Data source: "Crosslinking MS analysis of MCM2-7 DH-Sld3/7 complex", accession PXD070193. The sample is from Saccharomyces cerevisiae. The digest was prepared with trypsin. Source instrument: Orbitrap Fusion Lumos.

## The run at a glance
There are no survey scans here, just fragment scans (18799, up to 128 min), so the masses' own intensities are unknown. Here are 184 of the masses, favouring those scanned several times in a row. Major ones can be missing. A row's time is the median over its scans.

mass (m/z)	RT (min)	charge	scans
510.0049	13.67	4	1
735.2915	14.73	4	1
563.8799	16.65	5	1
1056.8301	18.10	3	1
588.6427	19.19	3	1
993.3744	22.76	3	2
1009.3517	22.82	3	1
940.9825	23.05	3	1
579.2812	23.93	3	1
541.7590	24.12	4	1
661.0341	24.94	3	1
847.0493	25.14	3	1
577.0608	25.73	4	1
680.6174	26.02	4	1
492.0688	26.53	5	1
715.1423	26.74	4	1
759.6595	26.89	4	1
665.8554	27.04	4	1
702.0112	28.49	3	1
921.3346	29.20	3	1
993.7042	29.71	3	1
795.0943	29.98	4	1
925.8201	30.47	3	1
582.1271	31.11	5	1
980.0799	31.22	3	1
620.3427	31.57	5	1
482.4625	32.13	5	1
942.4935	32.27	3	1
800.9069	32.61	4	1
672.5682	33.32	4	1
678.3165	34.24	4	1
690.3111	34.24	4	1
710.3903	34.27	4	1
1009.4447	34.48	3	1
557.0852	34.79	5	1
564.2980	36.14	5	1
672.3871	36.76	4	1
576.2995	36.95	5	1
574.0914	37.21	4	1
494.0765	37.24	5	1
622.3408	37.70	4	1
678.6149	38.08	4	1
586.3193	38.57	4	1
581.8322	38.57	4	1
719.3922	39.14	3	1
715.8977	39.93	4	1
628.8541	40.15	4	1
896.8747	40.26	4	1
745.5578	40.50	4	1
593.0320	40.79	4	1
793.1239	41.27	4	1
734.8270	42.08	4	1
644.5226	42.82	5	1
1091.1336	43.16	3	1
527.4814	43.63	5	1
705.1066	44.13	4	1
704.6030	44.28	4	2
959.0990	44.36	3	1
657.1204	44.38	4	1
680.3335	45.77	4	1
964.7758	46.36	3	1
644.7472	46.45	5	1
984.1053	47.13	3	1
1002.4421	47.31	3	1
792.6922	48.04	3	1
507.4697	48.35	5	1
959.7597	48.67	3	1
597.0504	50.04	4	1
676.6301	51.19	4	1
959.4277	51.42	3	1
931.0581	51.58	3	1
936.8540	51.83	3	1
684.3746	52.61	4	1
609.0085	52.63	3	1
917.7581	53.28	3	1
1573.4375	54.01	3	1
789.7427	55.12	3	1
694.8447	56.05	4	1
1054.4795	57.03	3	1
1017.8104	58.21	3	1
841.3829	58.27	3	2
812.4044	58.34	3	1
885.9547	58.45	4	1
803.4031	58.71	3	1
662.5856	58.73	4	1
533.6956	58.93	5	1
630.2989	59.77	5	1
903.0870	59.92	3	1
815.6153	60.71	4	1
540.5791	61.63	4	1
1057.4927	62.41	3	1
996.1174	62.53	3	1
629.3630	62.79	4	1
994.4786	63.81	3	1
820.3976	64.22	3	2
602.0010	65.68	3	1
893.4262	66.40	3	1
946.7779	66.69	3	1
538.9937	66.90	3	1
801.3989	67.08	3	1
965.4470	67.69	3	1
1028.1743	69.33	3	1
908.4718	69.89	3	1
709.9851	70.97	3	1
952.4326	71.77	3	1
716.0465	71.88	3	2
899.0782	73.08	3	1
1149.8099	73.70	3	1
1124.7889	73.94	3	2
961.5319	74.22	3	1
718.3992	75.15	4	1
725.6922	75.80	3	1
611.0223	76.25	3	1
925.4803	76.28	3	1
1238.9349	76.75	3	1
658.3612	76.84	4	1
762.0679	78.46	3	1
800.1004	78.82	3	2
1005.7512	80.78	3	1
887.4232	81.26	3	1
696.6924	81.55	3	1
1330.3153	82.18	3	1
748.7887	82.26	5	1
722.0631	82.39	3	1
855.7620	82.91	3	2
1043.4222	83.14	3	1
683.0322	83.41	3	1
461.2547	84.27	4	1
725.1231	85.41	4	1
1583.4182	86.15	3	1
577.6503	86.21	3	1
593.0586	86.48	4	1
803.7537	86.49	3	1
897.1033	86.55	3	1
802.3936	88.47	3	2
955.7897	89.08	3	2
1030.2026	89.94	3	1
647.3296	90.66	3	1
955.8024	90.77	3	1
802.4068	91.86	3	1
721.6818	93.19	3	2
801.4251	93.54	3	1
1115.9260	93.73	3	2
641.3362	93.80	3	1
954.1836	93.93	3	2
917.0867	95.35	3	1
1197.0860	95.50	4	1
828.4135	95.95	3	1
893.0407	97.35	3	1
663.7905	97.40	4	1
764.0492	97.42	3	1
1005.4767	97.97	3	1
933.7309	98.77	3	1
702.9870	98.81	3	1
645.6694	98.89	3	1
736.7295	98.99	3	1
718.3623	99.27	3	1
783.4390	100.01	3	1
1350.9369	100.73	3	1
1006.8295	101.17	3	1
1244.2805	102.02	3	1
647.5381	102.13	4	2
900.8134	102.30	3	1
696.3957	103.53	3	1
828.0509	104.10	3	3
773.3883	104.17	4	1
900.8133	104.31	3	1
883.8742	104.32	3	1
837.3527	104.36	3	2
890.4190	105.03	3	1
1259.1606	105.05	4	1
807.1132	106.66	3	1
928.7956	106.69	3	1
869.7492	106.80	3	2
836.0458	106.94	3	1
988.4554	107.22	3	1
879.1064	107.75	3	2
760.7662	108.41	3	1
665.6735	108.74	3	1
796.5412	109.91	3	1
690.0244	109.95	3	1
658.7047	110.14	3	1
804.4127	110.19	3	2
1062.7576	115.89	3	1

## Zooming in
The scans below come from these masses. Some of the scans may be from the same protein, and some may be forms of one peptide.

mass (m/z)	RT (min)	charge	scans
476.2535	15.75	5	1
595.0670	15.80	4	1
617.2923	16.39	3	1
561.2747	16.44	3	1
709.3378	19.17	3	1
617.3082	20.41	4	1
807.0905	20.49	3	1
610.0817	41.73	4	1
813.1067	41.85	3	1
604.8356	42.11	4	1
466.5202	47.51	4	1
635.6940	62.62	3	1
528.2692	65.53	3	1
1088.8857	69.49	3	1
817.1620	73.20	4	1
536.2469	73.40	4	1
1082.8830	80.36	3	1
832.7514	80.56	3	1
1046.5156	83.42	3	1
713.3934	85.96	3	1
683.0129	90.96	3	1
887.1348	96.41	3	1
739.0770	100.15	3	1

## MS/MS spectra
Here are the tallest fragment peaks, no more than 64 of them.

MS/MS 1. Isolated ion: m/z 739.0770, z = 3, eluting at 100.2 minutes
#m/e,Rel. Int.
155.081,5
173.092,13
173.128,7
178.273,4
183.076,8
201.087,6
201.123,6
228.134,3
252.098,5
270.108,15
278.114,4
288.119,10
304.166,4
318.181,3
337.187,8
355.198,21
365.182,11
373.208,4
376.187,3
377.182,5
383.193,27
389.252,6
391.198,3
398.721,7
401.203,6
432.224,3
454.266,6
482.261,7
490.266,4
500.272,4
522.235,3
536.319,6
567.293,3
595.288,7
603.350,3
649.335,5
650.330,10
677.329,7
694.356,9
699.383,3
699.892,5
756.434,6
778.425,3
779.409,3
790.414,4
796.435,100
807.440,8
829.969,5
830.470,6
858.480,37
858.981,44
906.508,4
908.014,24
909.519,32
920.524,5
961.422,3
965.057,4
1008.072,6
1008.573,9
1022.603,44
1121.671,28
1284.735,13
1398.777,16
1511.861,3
Candidates, best first:
1. EASLVGFINYVLIPYFNKK (confidence 0.99)
Fragment annotation: 173.092 (a2) | 173.128 (internal SL-CO) | 183.076 (b2-H2O) | 201.087 (b2) | 201.123 (internal SL) | 228.134 (internal IN) | 270.108 (b3-H2O) | 278.114 (internal NY) | 288.119 (b3) | 304.166 (internal VGF) | 318.181 (internal GFI) | 373.208 (a4) | 377.182 (internal NYV) | 383.193 (b4-H2O) | 389.252 (y3) | 391.198 (internal INY) | 398.721 (y6^2) | 401.203 (b4) | 432.224 (internal GFIN) | 482.261 (b5-H2O) | 490.266 (internal INYV) | 500.272 (b5) | 522.235 (internal PYFN) | 536.319 (y4) | 650.330 (internal PYFNK) | 699.383 (y5) | 699.892 (y11^2) | 756.434 (y12^2) | 779.409 (y6-NH3) | 796.435 (y6) | 829.969 (y13^2) | 830.470 (y13^2 isotope) | 858.480 (y14^2) | 858.981 (y14^2 isotope) | 908.014 (y15^2) | 909.519 (y7) | 1008.072 (y17^2) | 1008.573 (y17^2 isotope) | 1022.603 (y8) | 1121.671 (y9) | 1284.735 (y10) | 1398.777 (y11) | 1511.861 (y12)

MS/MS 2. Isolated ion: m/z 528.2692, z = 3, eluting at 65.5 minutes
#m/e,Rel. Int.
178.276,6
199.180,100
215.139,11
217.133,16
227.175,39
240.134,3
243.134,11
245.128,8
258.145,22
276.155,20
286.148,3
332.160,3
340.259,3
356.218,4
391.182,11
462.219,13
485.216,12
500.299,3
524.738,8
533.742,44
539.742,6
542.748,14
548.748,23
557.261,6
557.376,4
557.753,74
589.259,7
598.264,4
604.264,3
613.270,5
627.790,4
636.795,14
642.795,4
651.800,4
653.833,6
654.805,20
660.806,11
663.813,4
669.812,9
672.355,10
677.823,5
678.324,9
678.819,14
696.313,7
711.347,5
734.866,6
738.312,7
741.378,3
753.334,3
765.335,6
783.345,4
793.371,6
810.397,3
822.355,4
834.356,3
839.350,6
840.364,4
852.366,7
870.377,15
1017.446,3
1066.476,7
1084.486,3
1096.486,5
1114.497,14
Candidates, best first: no confident match

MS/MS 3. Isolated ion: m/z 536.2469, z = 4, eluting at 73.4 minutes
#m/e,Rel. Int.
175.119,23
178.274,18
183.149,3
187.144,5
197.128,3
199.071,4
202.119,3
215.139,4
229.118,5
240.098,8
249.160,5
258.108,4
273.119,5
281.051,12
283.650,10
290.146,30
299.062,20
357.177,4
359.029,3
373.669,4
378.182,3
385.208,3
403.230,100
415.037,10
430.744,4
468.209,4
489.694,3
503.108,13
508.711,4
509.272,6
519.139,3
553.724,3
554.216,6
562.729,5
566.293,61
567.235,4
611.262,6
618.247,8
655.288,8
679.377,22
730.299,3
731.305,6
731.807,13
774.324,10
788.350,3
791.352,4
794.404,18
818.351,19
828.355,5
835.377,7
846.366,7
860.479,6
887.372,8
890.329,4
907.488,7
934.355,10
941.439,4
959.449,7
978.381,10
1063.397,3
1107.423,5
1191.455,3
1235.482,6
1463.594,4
Candidates, best first:
1. ITTSLDYC(+57.02)EQLDLYLDR plus an aluminium ion in place of three protons (+23.958 Da), site not determined (confidence 0.90)
Fragment annotation: 175.119 (y1) | 187.144 (a2) | 197.128 (b2-H2O) | 202.119 (y3^2) | 215.139 (b2) | 229.118 (internal LD) | 240.098 (internal EQ-H2O) | 258.108 (internal EQ) | 273.119 (y2-NH3) | 283.650 (y4^2) | 290.146 (y2) | 357.177 (internal QLD) | 385.208 (b4-H2O) | 403.230 (y3) | 509.272 (y8-H2O^2) | 566.293 (y4) | 655.288 (b6) | 679.377 (y5) | 794.404 (y6) | 818.351 (b7) | 907.488 (y7) | 978.381 (b8) | 1107.423 (b9) | 1235.482 (b10) | 1463.594 (b12)

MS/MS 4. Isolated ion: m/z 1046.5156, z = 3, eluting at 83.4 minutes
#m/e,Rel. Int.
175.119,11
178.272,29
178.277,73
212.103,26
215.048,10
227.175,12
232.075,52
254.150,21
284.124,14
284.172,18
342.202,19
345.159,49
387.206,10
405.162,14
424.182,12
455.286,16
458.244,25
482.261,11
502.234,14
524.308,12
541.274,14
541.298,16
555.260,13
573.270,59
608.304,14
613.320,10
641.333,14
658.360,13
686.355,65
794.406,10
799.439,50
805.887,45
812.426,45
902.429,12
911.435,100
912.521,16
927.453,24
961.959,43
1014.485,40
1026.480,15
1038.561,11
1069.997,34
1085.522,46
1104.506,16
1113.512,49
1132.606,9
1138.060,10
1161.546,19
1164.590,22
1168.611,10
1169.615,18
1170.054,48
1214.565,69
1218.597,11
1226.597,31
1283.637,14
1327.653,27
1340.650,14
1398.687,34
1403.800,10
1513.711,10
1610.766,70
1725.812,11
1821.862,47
Candidates, best first:
1. AC(+57.02)ILDILLSSETPNPDAIEASN(+0.98)GTIQEHK (confidence 0.99)
Fragment annotation: 212.103 (internal PN) | 227.175 (internal IL) | 232.075 (b2) | 284.124 (internal PDA) | 284.172 (y2) | 342.202 (internal ILD) | 345.159 (b3) | 387.206 (internal C(+57.02)IL) | 405.162 (internal SSET) | 424.182 (internal PNPD) | 455.286 (internal ILDI) | 458.244 (b4) | 502.234 (internal C(+57.02)ILD) | 541.274 (y4) | 555.260 (b5-H2O) | 573.270 (b5) | 608.304 (internal PNPDAI) | 658.360 (a6) | 686.355 (b6) | 799.439 (b7) | 805.887 (y15^2) | 812.426 (y7) | 902.429 (y17-H2O^2) | 911.435 (y17^2) | 912.521 (b8) | 927.453 (y8) | 961.959 (y18^2) | 1014.485 (y9) | 1026.480 (y19^2) | 1069.997 (y20^2) | 1085.522 (y10) | 1104.506 (y21-H2O^2) | 1113.512 (y21^2) | 1161.546 (y22-NH3^2) | 1170.054 (y22^2) | 1214.565 (y11) | 1226.597 (y23^2) | 1327.653 (y12) | 1340.650 (y25^2) | 1398.687 (y13) | 1513.711 (y14) | 1610.766 (y15) | 1821.862 (y17)

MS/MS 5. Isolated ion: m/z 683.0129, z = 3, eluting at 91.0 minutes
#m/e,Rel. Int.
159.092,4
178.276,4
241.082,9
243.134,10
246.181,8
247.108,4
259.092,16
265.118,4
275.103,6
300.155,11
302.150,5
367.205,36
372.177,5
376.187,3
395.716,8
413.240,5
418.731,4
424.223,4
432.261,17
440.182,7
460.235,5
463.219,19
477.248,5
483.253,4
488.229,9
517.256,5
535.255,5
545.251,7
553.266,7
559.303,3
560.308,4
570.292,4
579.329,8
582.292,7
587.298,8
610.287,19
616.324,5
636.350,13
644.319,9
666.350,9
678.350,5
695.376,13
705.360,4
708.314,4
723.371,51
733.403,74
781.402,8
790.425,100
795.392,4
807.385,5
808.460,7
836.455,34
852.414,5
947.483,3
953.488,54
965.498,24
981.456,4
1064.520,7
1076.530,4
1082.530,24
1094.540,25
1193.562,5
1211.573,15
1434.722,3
Candidates, best first:
1. (+42.01)-KEYFLLEEYGPGFWVK (confidence 0.65)
2. K(+42.01)EYFLLEEYGPGFWVK (confidence 0.20)
3. other (confidence 0.15)
The fragments leave the site open.
Fragment annotation (top candidate): 159.092 (immonium W) | 241.082 (internal EE-H2O) | 243.134 (internal LE) | 246.181 (y2) | 259.092 (internal EE) | 300.155 (b2) | 302.150 (internal PGF) | 367.205 (y6^2) | 372.177 (internal LEE) | 395.716 (y7^2) | 418.731 (b6^2) | 424.223 (internal YFL) | 432.261 (y3) | 440.182 (internal EYF) | 463.219 (b3) | 477.248 (y8^2) | 483.253 (b7^2) | 488.229 (internal PGFW) | 553.266 (internal EYFL) | 579.329 (y4) | 582.292 (a4) | 587.298 (internal PGFWV) | 610.287 (b4) | 636.350 (y5) | 695.376 (a5) | 705.360 (b5-H2O) | 723.371 (b5) | 733.403 (y6) | 790.425 (y7) | 808.460 (a6) | 836.455 (b6) | 947.483 (b7-H2O) | 953.488 (y8) | 965.498 (b7) | 1064.520 (y9-H2O) | 1076.530 (b8-H2O) | 1082.530 (y9) | 1094.540 (b8) | 1193.562 (y10-H2O) | 1211.573 (y10)

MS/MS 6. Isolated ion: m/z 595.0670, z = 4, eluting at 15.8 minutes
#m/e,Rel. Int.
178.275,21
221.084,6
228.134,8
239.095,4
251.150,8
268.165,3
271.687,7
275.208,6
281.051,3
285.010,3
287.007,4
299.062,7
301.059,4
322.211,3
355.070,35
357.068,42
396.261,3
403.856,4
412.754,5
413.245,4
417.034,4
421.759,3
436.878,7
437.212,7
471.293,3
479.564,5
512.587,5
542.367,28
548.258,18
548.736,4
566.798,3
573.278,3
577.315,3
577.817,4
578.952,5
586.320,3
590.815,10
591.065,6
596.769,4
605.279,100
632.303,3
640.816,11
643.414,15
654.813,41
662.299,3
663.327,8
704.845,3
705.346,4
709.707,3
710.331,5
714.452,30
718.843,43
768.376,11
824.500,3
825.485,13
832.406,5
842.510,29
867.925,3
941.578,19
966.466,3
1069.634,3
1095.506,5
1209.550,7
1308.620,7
Candidates, best first:
1. LHERVDSEENVQVQATPAVKK (confidence 0.99)
Fragment annotation: 228.134 (internal VQ) | 251.150 (b2) | 268.165 (internal PAV) | 271.687 (y5^2) | 275.208 (y2) | 322.211 (y6^2) | 396.261 (internal PAVK) | 403.856 (b10^3) | 412.754 (y8-H2O^2) | 413.245 (y8-NH3^2) | 421.759 (y8^2) | 436.878 (b11^3) | 437.212 (b11^3 isotope) | 471.293 (y9^2) | 479.564 (b12^3) | 512.587 (b13^3) | 542.367 (y5) | 548.258 (b9^2) | 566.798 (y20^4) | 578.952 (b15^3) | 590.815 (prec-NH3^4) | 591.065 (prec-NH3^4 isotope) | 596.769 (b10-NH3^2) | 605.279 (b10^2) | 643.414 (y6) | 654.813 (b11^2) | 709.707 (y19^3) | 710.331 (b12-NH3^2) | 714.452 (y7) | 718.843 (b12^2) | 768.376 (b13^2) | 824.500 (y8-H2O) | 825.485 (y8-NH3) | 832.406 (b14^2) | 842.510 (y8) | 867.925 (b15^2) | 941.578 (y9) | 966.466 (b8) | 1069.634 (y10) | 1095.506 (b9) | 1209.550 (b10) | 1308.620 (b11)

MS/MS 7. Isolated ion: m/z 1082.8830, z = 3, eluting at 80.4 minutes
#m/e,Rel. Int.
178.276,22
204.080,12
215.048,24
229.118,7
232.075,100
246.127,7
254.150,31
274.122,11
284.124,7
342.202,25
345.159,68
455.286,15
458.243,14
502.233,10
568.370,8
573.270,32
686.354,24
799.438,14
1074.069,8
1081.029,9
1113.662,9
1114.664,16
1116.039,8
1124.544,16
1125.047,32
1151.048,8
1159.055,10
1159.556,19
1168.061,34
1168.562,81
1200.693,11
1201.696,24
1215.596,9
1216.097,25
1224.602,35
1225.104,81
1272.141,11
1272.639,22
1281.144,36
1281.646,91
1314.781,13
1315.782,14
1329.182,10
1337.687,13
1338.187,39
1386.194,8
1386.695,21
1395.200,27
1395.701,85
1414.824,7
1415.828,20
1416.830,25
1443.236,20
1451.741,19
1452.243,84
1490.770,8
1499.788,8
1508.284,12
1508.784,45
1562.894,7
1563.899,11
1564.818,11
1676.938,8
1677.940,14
Candidates, best first: none found

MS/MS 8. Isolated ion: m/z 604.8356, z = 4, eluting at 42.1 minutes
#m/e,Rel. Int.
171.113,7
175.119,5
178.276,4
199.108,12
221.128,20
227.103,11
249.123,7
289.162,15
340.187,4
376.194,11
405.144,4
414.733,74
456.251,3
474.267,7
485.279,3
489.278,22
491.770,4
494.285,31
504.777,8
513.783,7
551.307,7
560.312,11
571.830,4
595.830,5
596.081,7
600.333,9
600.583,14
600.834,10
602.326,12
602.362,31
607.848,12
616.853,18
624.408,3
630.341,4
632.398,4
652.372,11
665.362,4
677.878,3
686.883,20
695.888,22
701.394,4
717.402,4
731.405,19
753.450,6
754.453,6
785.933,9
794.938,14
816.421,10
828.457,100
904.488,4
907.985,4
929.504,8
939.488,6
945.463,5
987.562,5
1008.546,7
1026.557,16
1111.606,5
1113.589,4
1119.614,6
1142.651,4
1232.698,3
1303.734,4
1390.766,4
Candidates, best first:
1. VDANLFSRKSIASPTPELLNSR picked at isotope +1 (confidence 0.85)
2. other (confidence 0.15)
Fragment annotation: 171.113 (internal PT-CO) | 175.119 (y1) | 199.108 (internal PT) | 227.103 (internal PE) | 340.187 (internal PEL) | 376.194 (y3) | 414.733 (y7^2) | 456.251 (y8-H2O^2) | 489.278 (y4) | 504.777 (y9-H2O^2) | 513.783 (y9^2) | 602.362 (y5) | 731.405 (y6) | 828.457 (y7) | 929.504 (y8) | 1026.557 (y9) | 1113.589 (y10)

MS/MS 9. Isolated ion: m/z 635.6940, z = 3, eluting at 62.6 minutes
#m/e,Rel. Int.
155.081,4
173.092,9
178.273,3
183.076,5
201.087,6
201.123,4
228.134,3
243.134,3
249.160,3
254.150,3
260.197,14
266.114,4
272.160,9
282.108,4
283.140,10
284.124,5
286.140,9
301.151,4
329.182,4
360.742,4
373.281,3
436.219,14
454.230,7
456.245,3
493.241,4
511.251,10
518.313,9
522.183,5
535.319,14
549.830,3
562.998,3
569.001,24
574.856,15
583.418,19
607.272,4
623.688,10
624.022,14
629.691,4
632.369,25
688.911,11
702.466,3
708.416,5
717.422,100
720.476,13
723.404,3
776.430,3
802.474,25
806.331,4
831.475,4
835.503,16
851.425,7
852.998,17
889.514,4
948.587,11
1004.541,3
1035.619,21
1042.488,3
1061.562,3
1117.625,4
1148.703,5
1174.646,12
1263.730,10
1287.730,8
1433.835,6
Candidates, best first:
1. EATK(+42.01)GLDLSLDHPLIIK (confidence 0.90)
Fragment annotation: 173.092 (a2) | 183.076 (b2-H2O) | 201.087 (b2) | 201.123 (internal LS) | 228.134 (internal K(+42.01)G) | 254.150 (internal TK(+42.01)-H2O) | 260.197 (y2) | 272.160 (internal TK(+42.01)) | 284.124 (b3-H2O) | 286.140 (internal GLD) | 329.182 (internal TK(+42.01)G) | 360.742 (y6^2) | 373.281 (y3) | 454.230 (b4-H2O) | 456.245 (internal K(+42.01)GLD) | 511.251 (b5-H2O) | 518.313 (y9^2) | 535.319 (y14^3) | 569.001 (y15^3) | 574.856 (y10^2) | 583.418 (y5) | 629.691 (prec-H2O^3) | 632.369 (y11^2) | 688.911 (y12^2) | 708.416 (y13-H2O^2) | 717.422 (y13^2) | 720.476 (y6) | 802.474 (y14^2) | 835.503 (y7) | 852.998 (y15^2) | 948.587 (y8) | 1035.619 (y9) | 1148.703 (y10) | 1263.730 (y11) | 1433.835 (y13)

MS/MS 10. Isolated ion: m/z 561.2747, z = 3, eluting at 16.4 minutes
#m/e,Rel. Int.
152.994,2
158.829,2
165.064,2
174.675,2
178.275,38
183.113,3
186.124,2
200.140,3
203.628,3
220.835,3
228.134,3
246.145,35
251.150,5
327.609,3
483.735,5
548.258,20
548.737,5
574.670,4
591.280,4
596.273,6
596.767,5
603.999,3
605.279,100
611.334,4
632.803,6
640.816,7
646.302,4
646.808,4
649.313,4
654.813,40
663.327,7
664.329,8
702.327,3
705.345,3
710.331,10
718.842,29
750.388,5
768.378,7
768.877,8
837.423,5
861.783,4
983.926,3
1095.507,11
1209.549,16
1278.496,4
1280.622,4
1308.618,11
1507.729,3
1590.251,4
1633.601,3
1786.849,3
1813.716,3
Relative to scan 6, the neutral mass is about 695.44 Da lighter. Recurring here: scan 6's b9, b9^2, b10, b10^2, b11, b11^2, b12^2 and b13^2. Moved by the same mass: scan 6's y9 to 246.145 (y2 here).
Candidates, best first:
1. LHERVDSEENVQVQ (confidence 0.99)
Fragment annotation: 228.134 (y2-H2O) | 246.145 (y2) | 251.150 (b2) | 483.735 (b8^2) | 548.258 (b9^2) | 596.273 (b10-H2O^2) | 596.767 (b10-NH3^2) | 605.279 (b10^2) | 646.302 (b11-NH3^2) | 646.808 (b11-NH3^2 isotope) | 654.813 (b11^2) | 710.331 (b12-NH3^2) | 718.842 (b12^2) | 750.388 (b6) | 768.378 (b13^2) | 768.877 (b13^2 isotope) | 837.423 (b7) | 1095.507 (b9) | 1209.549 (b10) | 1280.622 (a11) | 1308.618 (b11)

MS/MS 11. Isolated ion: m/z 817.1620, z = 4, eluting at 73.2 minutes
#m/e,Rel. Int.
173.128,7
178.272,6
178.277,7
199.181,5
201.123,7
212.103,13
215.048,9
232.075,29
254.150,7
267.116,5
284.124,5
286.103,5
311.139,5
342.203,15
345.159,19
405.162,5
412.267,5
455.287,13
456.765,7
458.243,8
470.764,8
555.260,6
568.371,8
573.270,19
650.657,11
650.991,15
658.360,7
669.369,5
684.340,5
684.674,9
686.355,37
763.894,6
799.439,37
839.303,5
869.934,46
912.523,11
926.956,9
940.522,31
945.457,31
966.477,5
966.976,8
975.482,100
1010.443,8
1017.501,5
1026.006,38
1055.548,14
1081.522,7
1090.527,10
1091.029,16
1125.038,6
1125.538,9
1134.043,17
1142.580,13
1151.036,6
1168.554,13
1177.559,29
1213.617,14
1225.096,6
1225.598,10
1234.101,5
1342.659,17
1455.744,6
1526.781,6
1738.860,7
Against scan 4, the neutral mass is about 128.09 Da heavier. Recurring here: that scan's b2, b3, b4, b5, b6, b7 and b8. Shifted by that mass: scan 4's y2 to 412.267 (y3 here), y4 to 669.369 (y5 here), y7 to 940.522 (y8 here), y8 to 1055.548 (y9 here), y9 to 1142.580 (y10 here).
Candidates, best first:
1. AC(+57.02)ILDILLSSETPNPDAIEASN(+0.98)GTIQEHKK (confidence 0.99)
Fragment annotation: 173.128 (internal LS-CO) | 201.123 (internal LS) | 212.103 (internal PN) | 232.075 (b2) | 284.124 (internal PDA) | 342.203 (internal ILD) | 345.159 (b3) | 405.162 (internal SSET) | 412.267 (y3) | 455.287 (internal ILDI) | 458.243 (b4) | 470.764 (y8^2) | 555.260 (b5-H2O) | 573.270 (b5) | 650.657 (y18^3) | 650.991 (y18^3 isotope) | 658.360 (a6) | 669.369 (y5) | 684.340 (y19^3) | 684.674 (y19^3 isotope) | 686.355 (b6) | 763.894 (y14^2) | 799.439 (b7) | 869.934 (y16^2) | 912.523 (b8) | 926.956 (y17^2) | 940.522 (y8) | 966.477 (y18-H2O^2) | 966.976 (y18-NH3^2) | 975.482 (y18^2) | 1017.501 (y19-NH3^2) | 1026.006 (y19^2) | 1055.548 (y9) | 1081.522 (y20-H2O^2) | 1090.527 (y20^2) | 1091.029 (y20^2 isotope) | 1125.038 (y21-H2O^2) | 1125.538 (y21-H2O^2 isotope) | 1134.043 (y21^2) | 1142.580 (y10) | 1168.554 (y22-H2O^2) | 1177.559 (y22^2) | 1213.617 (y11) | 1225.096 (y23-H2O^2) | 1225.598 (y23-NH3^2) | 1234.101 (y23^2) | 1342.659 (y12) | 1455.744 (y13) | 1526.781 (y14) | 1738.860 (y16)

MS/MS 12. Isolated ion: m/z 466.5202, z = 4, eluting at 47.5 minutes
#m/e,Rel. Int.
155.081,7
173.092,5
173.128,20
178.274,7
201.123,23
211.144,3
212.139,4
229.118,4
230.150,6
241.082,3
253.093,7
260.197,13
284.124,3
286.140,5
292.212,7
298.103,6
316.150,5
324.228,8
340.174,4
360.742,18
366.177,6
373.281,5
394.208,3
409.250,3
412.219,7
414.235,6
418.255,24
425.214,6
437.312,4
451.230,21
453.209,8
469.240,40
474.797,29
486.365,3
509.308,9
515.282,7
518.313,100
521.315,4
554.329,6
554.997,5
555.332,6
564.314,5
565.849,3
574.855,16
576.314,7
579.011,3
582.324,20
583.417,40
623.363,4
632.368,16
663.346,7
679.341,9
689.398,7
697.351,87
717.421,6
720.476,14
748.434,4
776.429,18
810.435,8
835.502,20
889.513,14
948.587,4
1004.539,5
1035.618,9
Compared with scan 9, this peptide measures about 42.01 Da lighter. Shared peaks include scan 9's y6^2, y7, y8, y9, y9^2, y10^2, y11^2 and y13^2. Shifted by that mass, divided by the ion's charge: that scan's y14^3 to 521.315, y15^3 to 554.997.
Candidates, best first:
1. EATKGLDLSLDHPLIIK (confidence 0.99)
Fragment annotation: 173.092 (a2) | 173.128 (internal LS-CO) | 201.123 (internal LS) | 211.144 (internal PL) | 212.139 (internal TK-H2O) | 229.118 (internal LD) | 230.150 (internal TK) | 253.093 (internal DH) | 260.197 (y2) | 284.124 (b3-H2O) | 286.140 (internal GLD) | 292.212 (y5^2) | 316.150 (internal DLS) | 324.228 (internal PLI) | 360.742 (y6^2) | 366.177 (internal LDH) | 373.281 (y3) | 409.250 (y7-H2O^2) | 412.219 (b4-H2O) | 414.235 (internal KGLD) | 418.255 (y7^2) | 437.312 (internal PLII) | 453.209 (internal SLDH) | 469.240 (b5-H2O) | 474.797 (y8^2) | 486.365 (y4) | 509.308 (y9-H2O^2) | 518.313 (y9^2) | 521.315 (y14^3) | 554.997 (y15^3) | 555.332 (y15^3 isotope) | 565.849 (y10-H2O^2) | 574.855 (y10^2) | 582.324 (b6-H2O) | 583.417 (y5) | 623.363 (y11-H2O^2) | 632.368 (y11^2) | 697.351 (b7-H2O) | 717.421 (y13^2) | 720.476 (y6) | 810.435 (b8-H2O) | 835.502 (y7) | 948.587 (y8) | 1035.618 (y9)

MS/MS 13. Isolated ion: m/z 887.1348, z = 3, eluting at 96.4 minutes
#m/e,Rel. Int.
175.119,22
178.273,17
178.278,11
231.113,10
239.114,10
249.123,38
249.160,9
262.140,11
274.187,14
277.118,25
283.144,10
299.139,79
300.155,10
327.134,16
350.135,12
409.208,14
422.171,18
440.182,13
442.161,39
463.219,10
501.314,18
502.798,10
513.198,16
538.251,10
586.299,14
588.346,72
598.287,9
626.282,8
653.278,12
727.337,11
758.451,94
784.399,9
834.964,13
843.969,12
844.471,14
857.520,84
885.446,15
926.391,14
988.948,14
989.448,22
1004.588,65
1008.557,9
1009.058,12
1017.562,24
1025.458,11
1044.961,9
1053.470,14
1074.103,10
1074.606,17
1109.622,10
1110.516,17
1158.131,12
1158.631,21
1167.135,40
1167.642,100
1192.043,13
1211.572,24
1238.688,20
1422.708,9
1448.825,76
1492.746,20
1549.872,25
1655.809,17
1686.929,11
Candidates, best first:
1. YYDALFSIHTPLAYFVK(+42.01)SNLVR (confidence 0.90)
Fragment annotation: 175.119 (y1) | 239.114 (internal HT) | 274.187 (y2) | 299.139 (a2) | 300.155 (internal DAL) | 327.134 (b2) | 350.135 (internal YDA) | 442.161 (b3) | 463.219 (internal YDAL) | 501.314 (y4) | 502.798 (y8^2) | 513.198 (b4) | 588.346 (y5) | 598.287 (a5) | 626.282 (b5) | 758.451 (y6) | 834.964 (y14-H2O^2) | 843.969 (y14^2) | 844.471 (y14^2 isotope) | 857.520 (y7) | 1004.588 (y8) | 1008.557 (y17-H2O^2) | 1009.058 (y17-NH3^2) | 1017.562 (y17^2) | 1074.103 (y18^2) | 1074.606 (y18^2 isotope) | 1109.622 (y19^2) | 1110.516 (b9) | 1158.131 (y20-H2O^2) | 1158.631 (y20-NH3^2) | 1167.135 (y20^2) | 1167.642 (y9) | 1211.572 (b10) | 1238.688 (y10) | 1448.825 (y12) | 1492.746 (b13) | 1549.872 (y13) | 1655.809 (b14) | 1686.929 (y14)

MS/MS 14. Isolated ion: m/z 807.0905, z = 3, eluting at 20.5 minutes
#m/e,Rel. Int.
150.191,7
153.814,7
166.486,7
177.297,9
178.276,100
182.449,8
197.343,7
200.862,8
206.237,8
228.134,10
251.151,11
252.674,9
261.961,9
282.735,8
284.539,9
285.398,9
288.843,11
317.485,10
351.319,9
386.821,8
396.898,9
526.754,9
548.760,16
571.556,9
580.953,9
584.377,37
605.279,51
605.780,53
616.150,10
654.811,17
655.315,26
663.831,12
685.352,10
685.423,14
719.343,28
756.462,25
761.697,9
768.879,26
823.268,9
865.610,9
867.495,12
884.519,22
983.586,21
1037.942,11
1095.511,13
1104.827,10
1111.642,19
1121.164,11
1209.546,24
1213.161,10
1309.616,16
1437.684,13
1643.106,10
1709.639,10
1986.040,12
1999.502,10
Candidates, best first:
1. LHERVDSEENVQVQATPAVK(+42.01)K (confidence 0.35)
2. other (confidence 0.65)
Fragment annotation: 251.151 (b2) | 584.377 (y5) | 605.279 (b10^2) | 605.780 (b10^2 isotope) | 654.811 (b11^2) | 655.315 (b11^2 isotope) | 685.423 (y6) | 756.462 (y7) | 867.495 (y8-NH3) | 884.519 (y8) | 983.586 (y9) | 1095.511 (b9) | 1111.642 (y10) | 1209.546 (b10)

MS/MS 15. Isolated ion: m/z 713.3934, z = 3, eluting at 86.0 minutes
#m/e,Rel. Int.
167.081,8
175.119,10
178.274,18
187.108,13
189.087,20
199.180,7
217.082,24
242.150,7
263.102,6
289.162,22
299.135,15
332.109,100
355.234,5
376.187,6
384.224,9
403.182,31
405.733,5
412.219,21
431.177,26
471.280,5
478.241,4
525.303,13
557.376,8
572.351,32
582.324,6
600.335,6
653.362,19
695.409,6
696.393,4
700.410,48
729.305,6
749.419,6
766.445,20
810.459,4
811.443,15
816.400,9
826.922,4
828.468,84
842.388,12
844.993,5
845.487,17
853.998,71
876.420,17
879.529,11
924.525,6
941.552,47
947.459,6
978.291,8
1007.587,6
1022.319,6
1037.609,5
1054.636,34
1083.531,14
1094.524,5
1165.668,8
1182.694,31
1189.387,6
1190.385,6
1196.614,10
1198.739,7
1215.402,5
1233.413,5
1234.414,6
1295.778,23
Candidates, best first:
1. SEDVPSNILQLLQQKNRR (confidence 0.90)
Fragment annotation: 175.119 (y1) | 189.087 (a2) | 217.082 (b2) | 299.135 (internal PSN) | 332.109 (b3) | 355.234 (internal ILQ) | 403.182 (a4) | 412.219 (internal PSNI) | 431.177 (b4) | 525.303 (internal PSNIL) | 653.362 (internal PSNILQ) | 729.305 (b7) | 842.388 (b8) | 1083.531 (b10) | 1196.614 (b11)

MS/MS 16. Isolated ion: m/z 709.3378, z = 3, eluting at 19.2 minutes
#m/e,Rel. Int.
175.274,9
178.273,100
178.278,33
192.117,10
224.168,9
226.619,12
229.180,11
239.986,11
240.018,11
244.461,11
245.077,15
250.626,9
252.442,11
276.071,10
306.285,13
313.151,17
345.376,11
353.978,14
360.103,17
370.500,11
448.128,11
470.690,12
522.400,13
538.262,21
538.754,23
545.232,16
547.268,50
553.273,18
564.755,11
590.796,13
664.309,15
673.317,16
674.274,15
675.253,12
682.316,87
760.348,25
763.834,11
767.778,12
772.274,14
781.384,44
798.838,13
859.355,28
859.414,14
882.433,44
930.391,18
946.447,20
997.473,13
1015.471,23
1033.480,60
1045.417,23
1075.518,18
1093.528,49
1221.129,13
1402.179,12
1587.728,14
Candidates, best first:
1. KVNDSTN(+0.98)VSSPNTVETYNR (confidence 0.55)
2. KVN(+0.98)DSTNVSSPNTVETYNR (confidence 0.40)
The fragments leave the site open.
Fragment annotation (top candidate): 226.619 (y3^2) | 313.151 (internal PNT) | 538.262 (y9-H2O^2) | 538.754 (y9-NH3^2) | 547.268 (y9^2) | 553.273 (y4) | 664.309 (y5-H2O) | 673.317 (b13^2) | 682.316 (y5) | 760.348 (b7) | 781.384 (y6) | 859.414 (b8) | 882.433 (y7) | 946.447 (b9) | 1015.471 (b10-H2O) | 1033.480 (b10) | 1075.518 (y9-H2O) | 1093.528 (y9)

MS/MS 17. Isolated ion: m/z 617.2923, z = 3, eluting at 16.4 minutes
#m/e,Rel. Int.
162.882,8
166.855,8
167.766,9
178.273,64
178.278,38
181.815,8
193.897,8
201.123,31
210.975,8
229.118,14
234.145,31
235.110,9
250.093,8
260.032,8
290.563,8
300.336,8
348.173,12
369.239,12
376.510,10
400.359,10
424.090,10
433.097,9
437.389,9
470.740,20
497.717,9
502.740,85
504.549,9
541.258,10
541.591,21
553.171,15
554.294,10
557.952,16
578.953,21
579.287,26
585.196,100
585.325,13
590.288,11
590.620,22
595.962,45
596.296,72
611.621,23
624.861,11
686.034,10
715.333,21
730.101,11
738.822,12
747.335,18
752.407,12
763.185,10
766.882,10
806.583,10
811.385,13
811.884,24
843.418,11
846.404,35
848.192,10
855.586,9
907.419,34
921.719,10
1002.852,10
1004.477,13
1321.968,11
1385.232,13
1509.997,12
Candidates, best first:
1. DLKLDM(+15.99)NPPDM(+15.99)KGESK (confidence 0.90)
Fragment annotation: 201.123 (a2) | 229.118 (b2) | 234.145 (y2) | 348.173 (y6^2) | 470.740 (y9-CH4SO^2) | 502.740 (y9^2) | 541.258 (y14^3) | 578.953 (y15^3) | 579.287 (y15^3 isotope) | 585.325 (b5) | 595.962 (prec-CH4SO^3) | 596.296 (prec-CH4SO^3 isotope) | 611.621 (prec-NH3^3) | 715.333 (b6-NH3) | 738.822 (y13-NH3^2) | 747.335 (y13^2) | 811.385 (y14^2) | 811.884 (y14^2 isotope) | 843.418 (y8-CH4SO) | 846.404 (b7) | 907.419 (y8) | 1004.477 (y9)

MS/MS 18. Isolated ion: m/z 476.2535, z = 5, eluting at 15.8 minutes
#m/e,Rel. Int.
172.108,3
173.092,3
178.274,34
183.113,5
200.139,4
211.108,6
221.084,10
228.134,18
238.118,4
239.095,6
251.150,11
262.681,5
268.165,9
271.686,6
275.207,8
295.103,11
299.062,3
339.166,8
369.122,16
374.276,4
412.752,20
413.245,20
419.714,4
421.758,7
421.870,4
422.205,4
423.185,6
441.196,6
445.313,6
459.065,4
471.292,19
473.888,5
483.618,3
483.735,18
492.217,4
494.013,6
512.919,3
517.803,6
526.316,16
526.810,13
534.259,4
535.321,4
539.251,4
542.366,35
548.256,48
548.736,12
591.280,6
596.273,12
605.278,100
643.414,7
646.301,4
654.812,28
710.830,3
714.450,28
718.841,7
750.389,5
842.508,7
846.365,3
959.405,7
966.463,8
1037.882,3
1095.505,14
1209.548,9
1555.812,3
Same neutral mass as scan 6, at another charge and at about the same time. The peaks in common include scan 6's y2, y5, y5^2, y6, y7, y8, y8^2 and y9^2.
Candidates, best first:
1. LHERVDSEENVQVQATPAVKK (confidence 0.99)
Fragment annotation: 173.092 (internal AT) | 200.139 (internal VQ-CO) | 228.134 (internal VQ) | 251.150 (b2) | 268.165 (internal PAV) | 271.686 (y5^2) | 275.207 (y2) | 374.276 (y3) | 412.752 (y8-H2O^2) | 413.245 (y8-NH3^2) | 421.758 (y8^2) | 445.313 (y4) | 471.292 (y9^2) | 483.735 (b8^2) | 526.316 (y10-H2O^2) | 526.810 (y10-NH3^2) | 535.321 (y10^2) | 539.251 (b9-H2O^2) | 542.366 (y5) | 548.256 (b9^2) | 596.273 (b10-H2O^2) | 605.278 (b10^2) | 643.414 (y6) | 646.301 (b11-NH3^2) | 654.812 (b11^2) | 714.450 (y7) | 718.841 (b12^2) | 750.389 (b6) | 842.508 (y8) | 966.463 (b8) | 1095.505 (b9) | 1209.548 (b10)

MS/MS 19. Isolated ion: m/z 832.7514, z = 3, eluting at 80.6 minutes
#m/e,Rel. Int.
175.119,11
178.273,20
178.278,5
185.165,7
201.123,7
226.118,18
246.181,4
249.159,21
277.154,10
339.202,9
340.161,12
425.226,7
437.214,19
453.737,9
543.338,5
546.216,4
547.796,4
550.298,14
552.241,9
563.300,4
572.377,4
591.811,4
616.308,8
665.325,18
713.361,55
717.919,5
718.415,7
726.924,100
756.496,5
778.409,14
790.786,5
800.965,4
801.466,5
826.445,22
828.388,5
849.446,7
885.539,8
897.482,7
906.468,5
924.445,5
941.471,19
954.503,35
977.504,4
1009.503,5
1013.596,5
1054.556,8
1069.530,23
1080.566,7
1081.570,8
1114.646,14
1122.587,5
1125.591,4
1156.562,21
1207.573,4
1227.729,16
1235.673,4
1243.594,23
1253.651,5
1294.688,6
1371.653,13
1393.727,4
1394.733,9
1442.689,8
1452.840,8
Candidates, best first:
1. YLPQNPDIIAGASSDGAIYIFDR (confidence 0.99)
Fragment annotation: 175.119 (y1) | 226.118 (internal PQ) | 249.159 (a2) | 277.154 (b2) | 339.202 (internal LPQ) | 340.161 (internal PQN) | 437.214 (y3) | 550.298 (y4) | 552.241 (internal PQNPD) | 616.308 (b5) | 665.325 (internal PQNPDI) | 713.361 (b6) | 826.445 (y6) | 828.388 (b7) | 897.482 (y7) | 924.445 (b8-NH3) | 941.471 (b8) | 954.503 (y8) | 1054.556 (b9) | 1069.530 (y9) | 1125.591 (b10) | 1156.562 (y10) | 1243.594 (y11) | 1253.651 (b12) | 1371.653 (y13) | 1442.689 (y14)

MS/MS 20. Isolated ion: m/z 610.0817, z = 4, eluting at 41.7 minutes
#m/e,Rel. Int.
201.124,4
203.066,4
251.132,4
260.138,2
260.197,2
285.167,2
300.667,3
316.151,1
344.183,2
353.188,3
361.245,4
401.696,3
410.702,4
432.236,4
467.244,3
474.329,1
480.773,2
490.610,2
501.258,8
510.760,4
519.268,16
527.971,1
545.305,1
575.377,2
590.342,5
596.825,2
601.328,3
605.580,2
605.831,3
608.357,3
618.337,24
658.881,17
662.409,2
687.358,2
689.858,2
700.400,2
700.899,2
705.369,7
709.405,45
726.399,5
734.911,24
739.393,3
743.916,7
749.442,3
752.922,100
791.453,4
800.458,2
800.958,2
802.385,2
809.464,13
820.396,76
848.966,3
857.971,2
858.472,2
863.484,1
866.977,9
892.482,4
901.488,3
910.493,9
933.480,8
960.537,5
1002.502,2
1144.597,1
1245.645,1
Candidates, best first:
1. RQFSVSDLSTTRVPNSSTITLK (confidence 0.99)
Fragment annotation: 201.124 (internal LS) | 203.066 (internal SD) | 251.132 (b4-H2O^2) | 260.138 (b4^2) | 260.197 (y2) | 285.167 (b2) | 300.667 (b5-H2O^2) | 316.151 (internal SDL) | 344.183 (b6-H2O^2) | 353.188 (b6^2) | 361.245 (y3) | 401.696 (b7-H2O^2) | 410.702 (b7^2) | 432.236 (b3) | 467.244 (b8^2) | 474.329 (y4) | 480.773 (y9^2) | 501.258 (b4-H2O) | 510.760 (b9^2) | 519.268 (b4) | 575.377 (y5) | 590.342 (a5) | 605.580 (prec-H2O^4) | 605.831 (prec-NH3^4) | 608.357 (y11^2) | 618.337 (b5) | 658.881 (y12^2) | 662.409 (y6) | 687.358 (b6-H2O) | 689.858 (b12^2) | 700.400 (y13-H2O^2) | 700.899 (y13-H2O^2 isotope) | 705.369 (b6) | 709.405 (y13^2) | 739.393 (b13^2) | 743.916 (y14-H2O^2) | 749.442 (y7) | 752.922 (y14^2) | 800.458 (y15-H2O^2) | 800.958 (y15-H2O^2 isotope) | 802.385 (b7-H2O) | 809.464 (y15^2) | 820.396 (b7) | 857.971 (y16-H2O^2) | 858.472 (y16-NH3^2) | 863.484 (y8) | 866.977 (y16^2) | 901.488 (y17-H2O^2) | 910.493 (y17^2) | 933.480 (b8) | 960.537 (y9) | 1002.502 (b9-H2O)

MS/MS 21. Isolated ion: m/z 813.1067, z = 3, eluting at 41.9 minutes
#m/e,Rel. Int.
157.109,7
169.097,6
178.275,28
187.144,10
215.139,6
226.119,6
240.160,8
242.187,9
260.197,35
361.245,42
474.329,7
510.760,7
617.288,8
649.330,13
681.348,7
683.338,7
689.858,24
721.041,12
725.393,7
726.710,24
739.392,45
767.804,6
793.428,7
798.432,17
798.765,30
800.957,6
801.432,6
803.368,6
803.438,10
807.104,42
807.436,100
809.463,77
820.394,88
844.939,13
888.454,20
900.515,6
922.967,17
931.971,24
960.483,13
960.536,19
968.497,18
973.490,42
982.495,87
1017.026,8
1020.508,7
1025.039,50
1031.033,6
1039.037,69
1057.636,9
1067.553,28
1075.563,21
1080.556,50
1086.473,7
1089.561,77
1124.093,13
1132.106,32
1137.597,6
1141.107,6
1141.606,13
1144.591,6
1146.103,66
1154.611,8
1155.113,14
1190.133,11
Same neutral mass as scan 20, in a different charge state and at about the same time. Recurring here: scan 20's b9^2, b12^2, b13^2, y2, y3, y4, y9 and y15^2.
Candidates, best first:
1. RQFSVSDLSTTRVPNSSTITLK (confidence 0.99)
Fragment annotation: 187.144 (internal TI-CO) | 215.139 (internal TI) | 242.187 (y2-H2O) | 260.197 (y2) | 361.245 (y3) | 474.329 (y4) | 510.760 (b9^2) | 681.348 (b12-NH3^2) | 689.858 (b12^2) | 739.392 (b13^2) | 803.368 (b7-NH3) | 807.104 (prec-H2O^3) | 807.436 (prec-NH3^3) | 809.463 (y15^2) | 820.394 (b7) | 844.939 (b15^2) | 888.454 (b16^2) | 922.967 (b17-H2O^2) | 931.971 (b17^2) | 960.536 (y9) | 973.490 (b18-H2O^2) | 982.495 (b18^2) | 1020.508 (b9) | 1039.037 (b19^2) | 1080.556 (b20-H2O^2) | 1089.561 (b20^2) | 1132.106 (y21-H2O^2) | 1137.597 (b21-NH3^2) | 1141.107 (y21^2) | 1141.606 (y21^2 isotope) | 1146.103 (b21^2)

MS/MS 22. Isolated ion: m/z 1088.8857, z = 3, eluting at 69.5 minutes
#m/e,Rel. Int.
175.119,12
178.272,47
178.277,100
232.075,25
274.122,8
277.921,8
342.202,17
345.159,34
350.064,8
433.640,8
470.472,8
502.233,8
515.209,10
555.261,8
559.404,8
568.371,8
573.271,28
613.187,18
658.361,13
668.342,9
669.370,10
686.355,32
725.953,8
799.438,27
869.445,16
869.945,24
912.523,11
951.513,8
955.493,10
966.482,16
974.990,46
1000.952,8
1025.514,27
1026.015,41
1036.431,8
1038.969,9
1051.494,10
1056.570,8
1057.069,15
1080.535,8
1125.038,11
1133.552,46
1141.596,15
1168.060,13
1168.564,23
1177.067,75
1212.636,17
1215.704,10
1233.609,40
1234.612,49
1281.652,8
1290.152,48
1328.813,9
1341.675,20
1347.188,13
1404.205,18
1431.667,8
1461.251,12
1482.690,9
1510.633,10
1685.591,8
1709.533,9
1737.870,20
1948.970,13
Against scan 11, the neutral mass is about 0.98 Da lighter. The peaks in common include that scan's b2, b3, b5, b6, b7, b8 and y5. Shifted by that mass, divided by the ion's charge: that scan's y10 to 1141.596, y11 to 1212.636, y12 to 1341.675, y16 to 1737.870, y16^2 to 869.445.
Candidates, best first:
1. AC(+57.02)ILDILLSSETPNPDAIEASNGTIQEHKK (confidence 0.99)
Fragment annotation: 232.075 (b2) | 274.122 (internal C(+57.02)I) | 342.202 (internal ILD) | 345.159 (b3) | 502.233 (internal C(+57.02)ILD) | 555.261 (b5-H2O) | 573.271 (b5) | 658.361 (a6) | 668.342 (b6-H2O) | 669.370 (y5) | 686.355 (b6) | 799.438 (b7) | 869.445 (y16^2) | 869.945 (y16^2 isotope) | 912.523 (b8) | 966.482 (y18-NH3^2) | 974.990 (y18^2) | 1025.514 (y19^2) | 1026.015 (y19^2 isotope) | 1125.038 (y21-NH3^2) | 1133.552 (y21^2) | 1141.596 (y10) | 1168.060 (y22-H2O^2) | 1168.564 (y22-NH3^2) | 1177.067 (y22^2) | 1212.636 (y11) | 1233.609 (y23^2) | 1290.152 (y24^2) | 1341.675 (y12) | 1404.205 (y26^2) | 1737.870 (y16) | 1948.970 (y18)

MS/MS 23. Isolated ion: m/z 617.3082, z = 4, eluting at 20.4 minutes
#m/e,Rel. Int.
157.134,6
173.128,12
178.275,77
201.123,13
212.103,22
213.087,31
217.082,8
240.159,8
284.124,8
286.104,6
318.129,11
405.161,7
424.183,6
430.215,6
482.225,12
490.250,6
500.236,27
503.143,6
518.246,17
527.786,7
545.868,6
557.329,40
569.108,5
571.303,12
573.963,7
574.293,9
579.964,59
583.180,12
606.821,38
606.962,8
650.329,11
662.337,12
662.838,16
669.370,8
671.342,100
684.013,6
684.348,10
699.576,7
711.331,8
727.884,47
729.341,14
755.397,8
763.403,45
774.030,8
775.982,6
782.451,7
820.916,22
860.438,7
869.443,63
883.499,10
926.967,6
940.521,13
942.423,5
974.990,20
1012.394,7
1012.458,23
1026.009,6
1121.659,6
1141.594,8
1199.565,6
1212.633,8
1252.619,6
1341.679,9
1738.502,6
Relative to scan 22, the neutral mass is about 798.43 Da lighter. Recurring here: scan 22's y5, y10, y11, y12, y16^2 and y18^2.
Candidates, best first:
1. LSSETPNPDAIEASNGTIQEHKK (confidence 0.99)
Fragment annotation: 173.128 (a2) | 201.123 (b2) | 212.103 (internal PN) | 213.087 (internal PD) | 217.082 (internal SE) | 284.124 (internal PDA) | 318.129 (internal SET) | 405.161 (internal SSET) | 424.183 (internal PNPD) | 490.250 (a5) | 500.236 (b5-H2O) | 518.246 (b5) | 527.786 (y9^2) | 571.303 (y10^2) | 579.964 (y16^3) | 606.821 (y11^2) | 650.329 (y18^3) | 662.337 (y12-H2O^2) | 662.838 (y12-H2O^2 isotope) | 669.370 (y5) | 671.342 (y12^2) | 684.013 (y19^3) | 684.348 (y19^3 isotope) | 711.331 (b7-H2O) | 727.884 (y13^2) | 729.341 (b7) | 763.403 (y14^2) | 782.451 (y6) | 820.916 (y15^2) | 860.438 (y16-H2O^2) | 869.443 (y16^2) | 883.499 (y7) | 940.521 (y8) | 974.990 (y18^2) | 1012.458 (b10) | 1141.594 (y10) | 1212.633 (y11) | 1341.679 (y12)

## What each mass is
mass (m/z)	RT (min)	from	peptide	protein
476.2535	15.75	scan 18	LHERVDSEENVQVQATPAVKK	SLD3
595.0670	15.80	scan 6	LHERVDSEENVQVQATPAVKK	SLD3
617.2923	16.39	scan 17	DLKLDM(+15.99)NPPDM(+15.99)KGESK	SLD3
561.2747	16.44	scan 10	LHERVDSEENVQVQ	SLD3
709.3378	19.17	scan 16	KVNDSTN(+0.98)VSSPNTVETYNR (site uncertain)	SLD3
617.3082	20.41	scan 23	LSSETPNPDAIEASNGTIQEHKK	SLD3
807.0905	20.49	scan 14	LHERVDSEENVQVQATPAVK(+42.01)K (only a guess)	SLD3, if the peptide is right
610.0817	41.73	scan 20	RQFSVSDLSTTRVPNSSTITLK	SLD3
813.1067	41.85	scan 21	RQFSVSDLSTTRVPNSSTITLK	SLD3
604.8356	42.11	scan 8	VDANLFSRKSIASPTPELLNSR picked at isotope +1	SLD3
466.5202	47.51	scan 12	EATKGLDLSLDHPLIIK	SLD3
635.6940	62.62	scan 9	EATK(+42.01)GLDLSLDHPLIIK	SLD3
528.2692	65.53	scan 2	unlabelled	-
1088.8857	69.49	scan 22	AC(+57.02)ILDILLSSETPNPDAIEASNGTIQEHKK	SLD3
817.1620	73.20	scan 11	AC(+57.02)ILDILLSSETPNPDAIEASN(+0.98)GTIQEHKK	SLD3
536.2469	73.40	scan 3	ITTSLDYC(+57.02)EQLDLYLDR, carrying an aluminium ion in place of three protons (+23.958 Da) at an undetermined site	SLD3
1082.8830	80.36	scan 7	unlabelled	-
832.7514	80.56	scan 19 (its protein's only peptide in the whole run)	YLPQNPDIIAGASSDGAIYIFDR	MSI1 (rests on one peptide)
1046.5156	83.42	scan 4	AC(+57.02)ILDILLSSETPNPDAIEASN(+0.98)GTIQEHK	SLD3
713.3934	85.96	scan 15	SEDVPSNILQLLQQKNRR	SLD3
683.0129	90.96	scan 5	(+42.01)-KEYFLLEEYGPGFWVK (site uncertain)	SLD3
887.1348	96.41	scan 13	YYDALFSIHTPLAYFVK(+42.01)SNLVR	SLD3
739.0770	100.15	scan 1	EASLVGFINYVLIPYFNKK	SLD3

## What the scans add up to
- Scans 1, 3, 4, 5, 6, 8, 9, 10, 11, 12, 13, 15, 16, 17, 18, 20, 21, 22 and 23: 15 peptides of DNA replication regulator SLD3 (SLD3, P53135). These scans cover residues 12-46, 57-72, 134-149, 165-186, 333-379, 387-405, 430-448, 473-494, 531-552 and 585-605 of its 668 residues. Scan 14 may belong here too.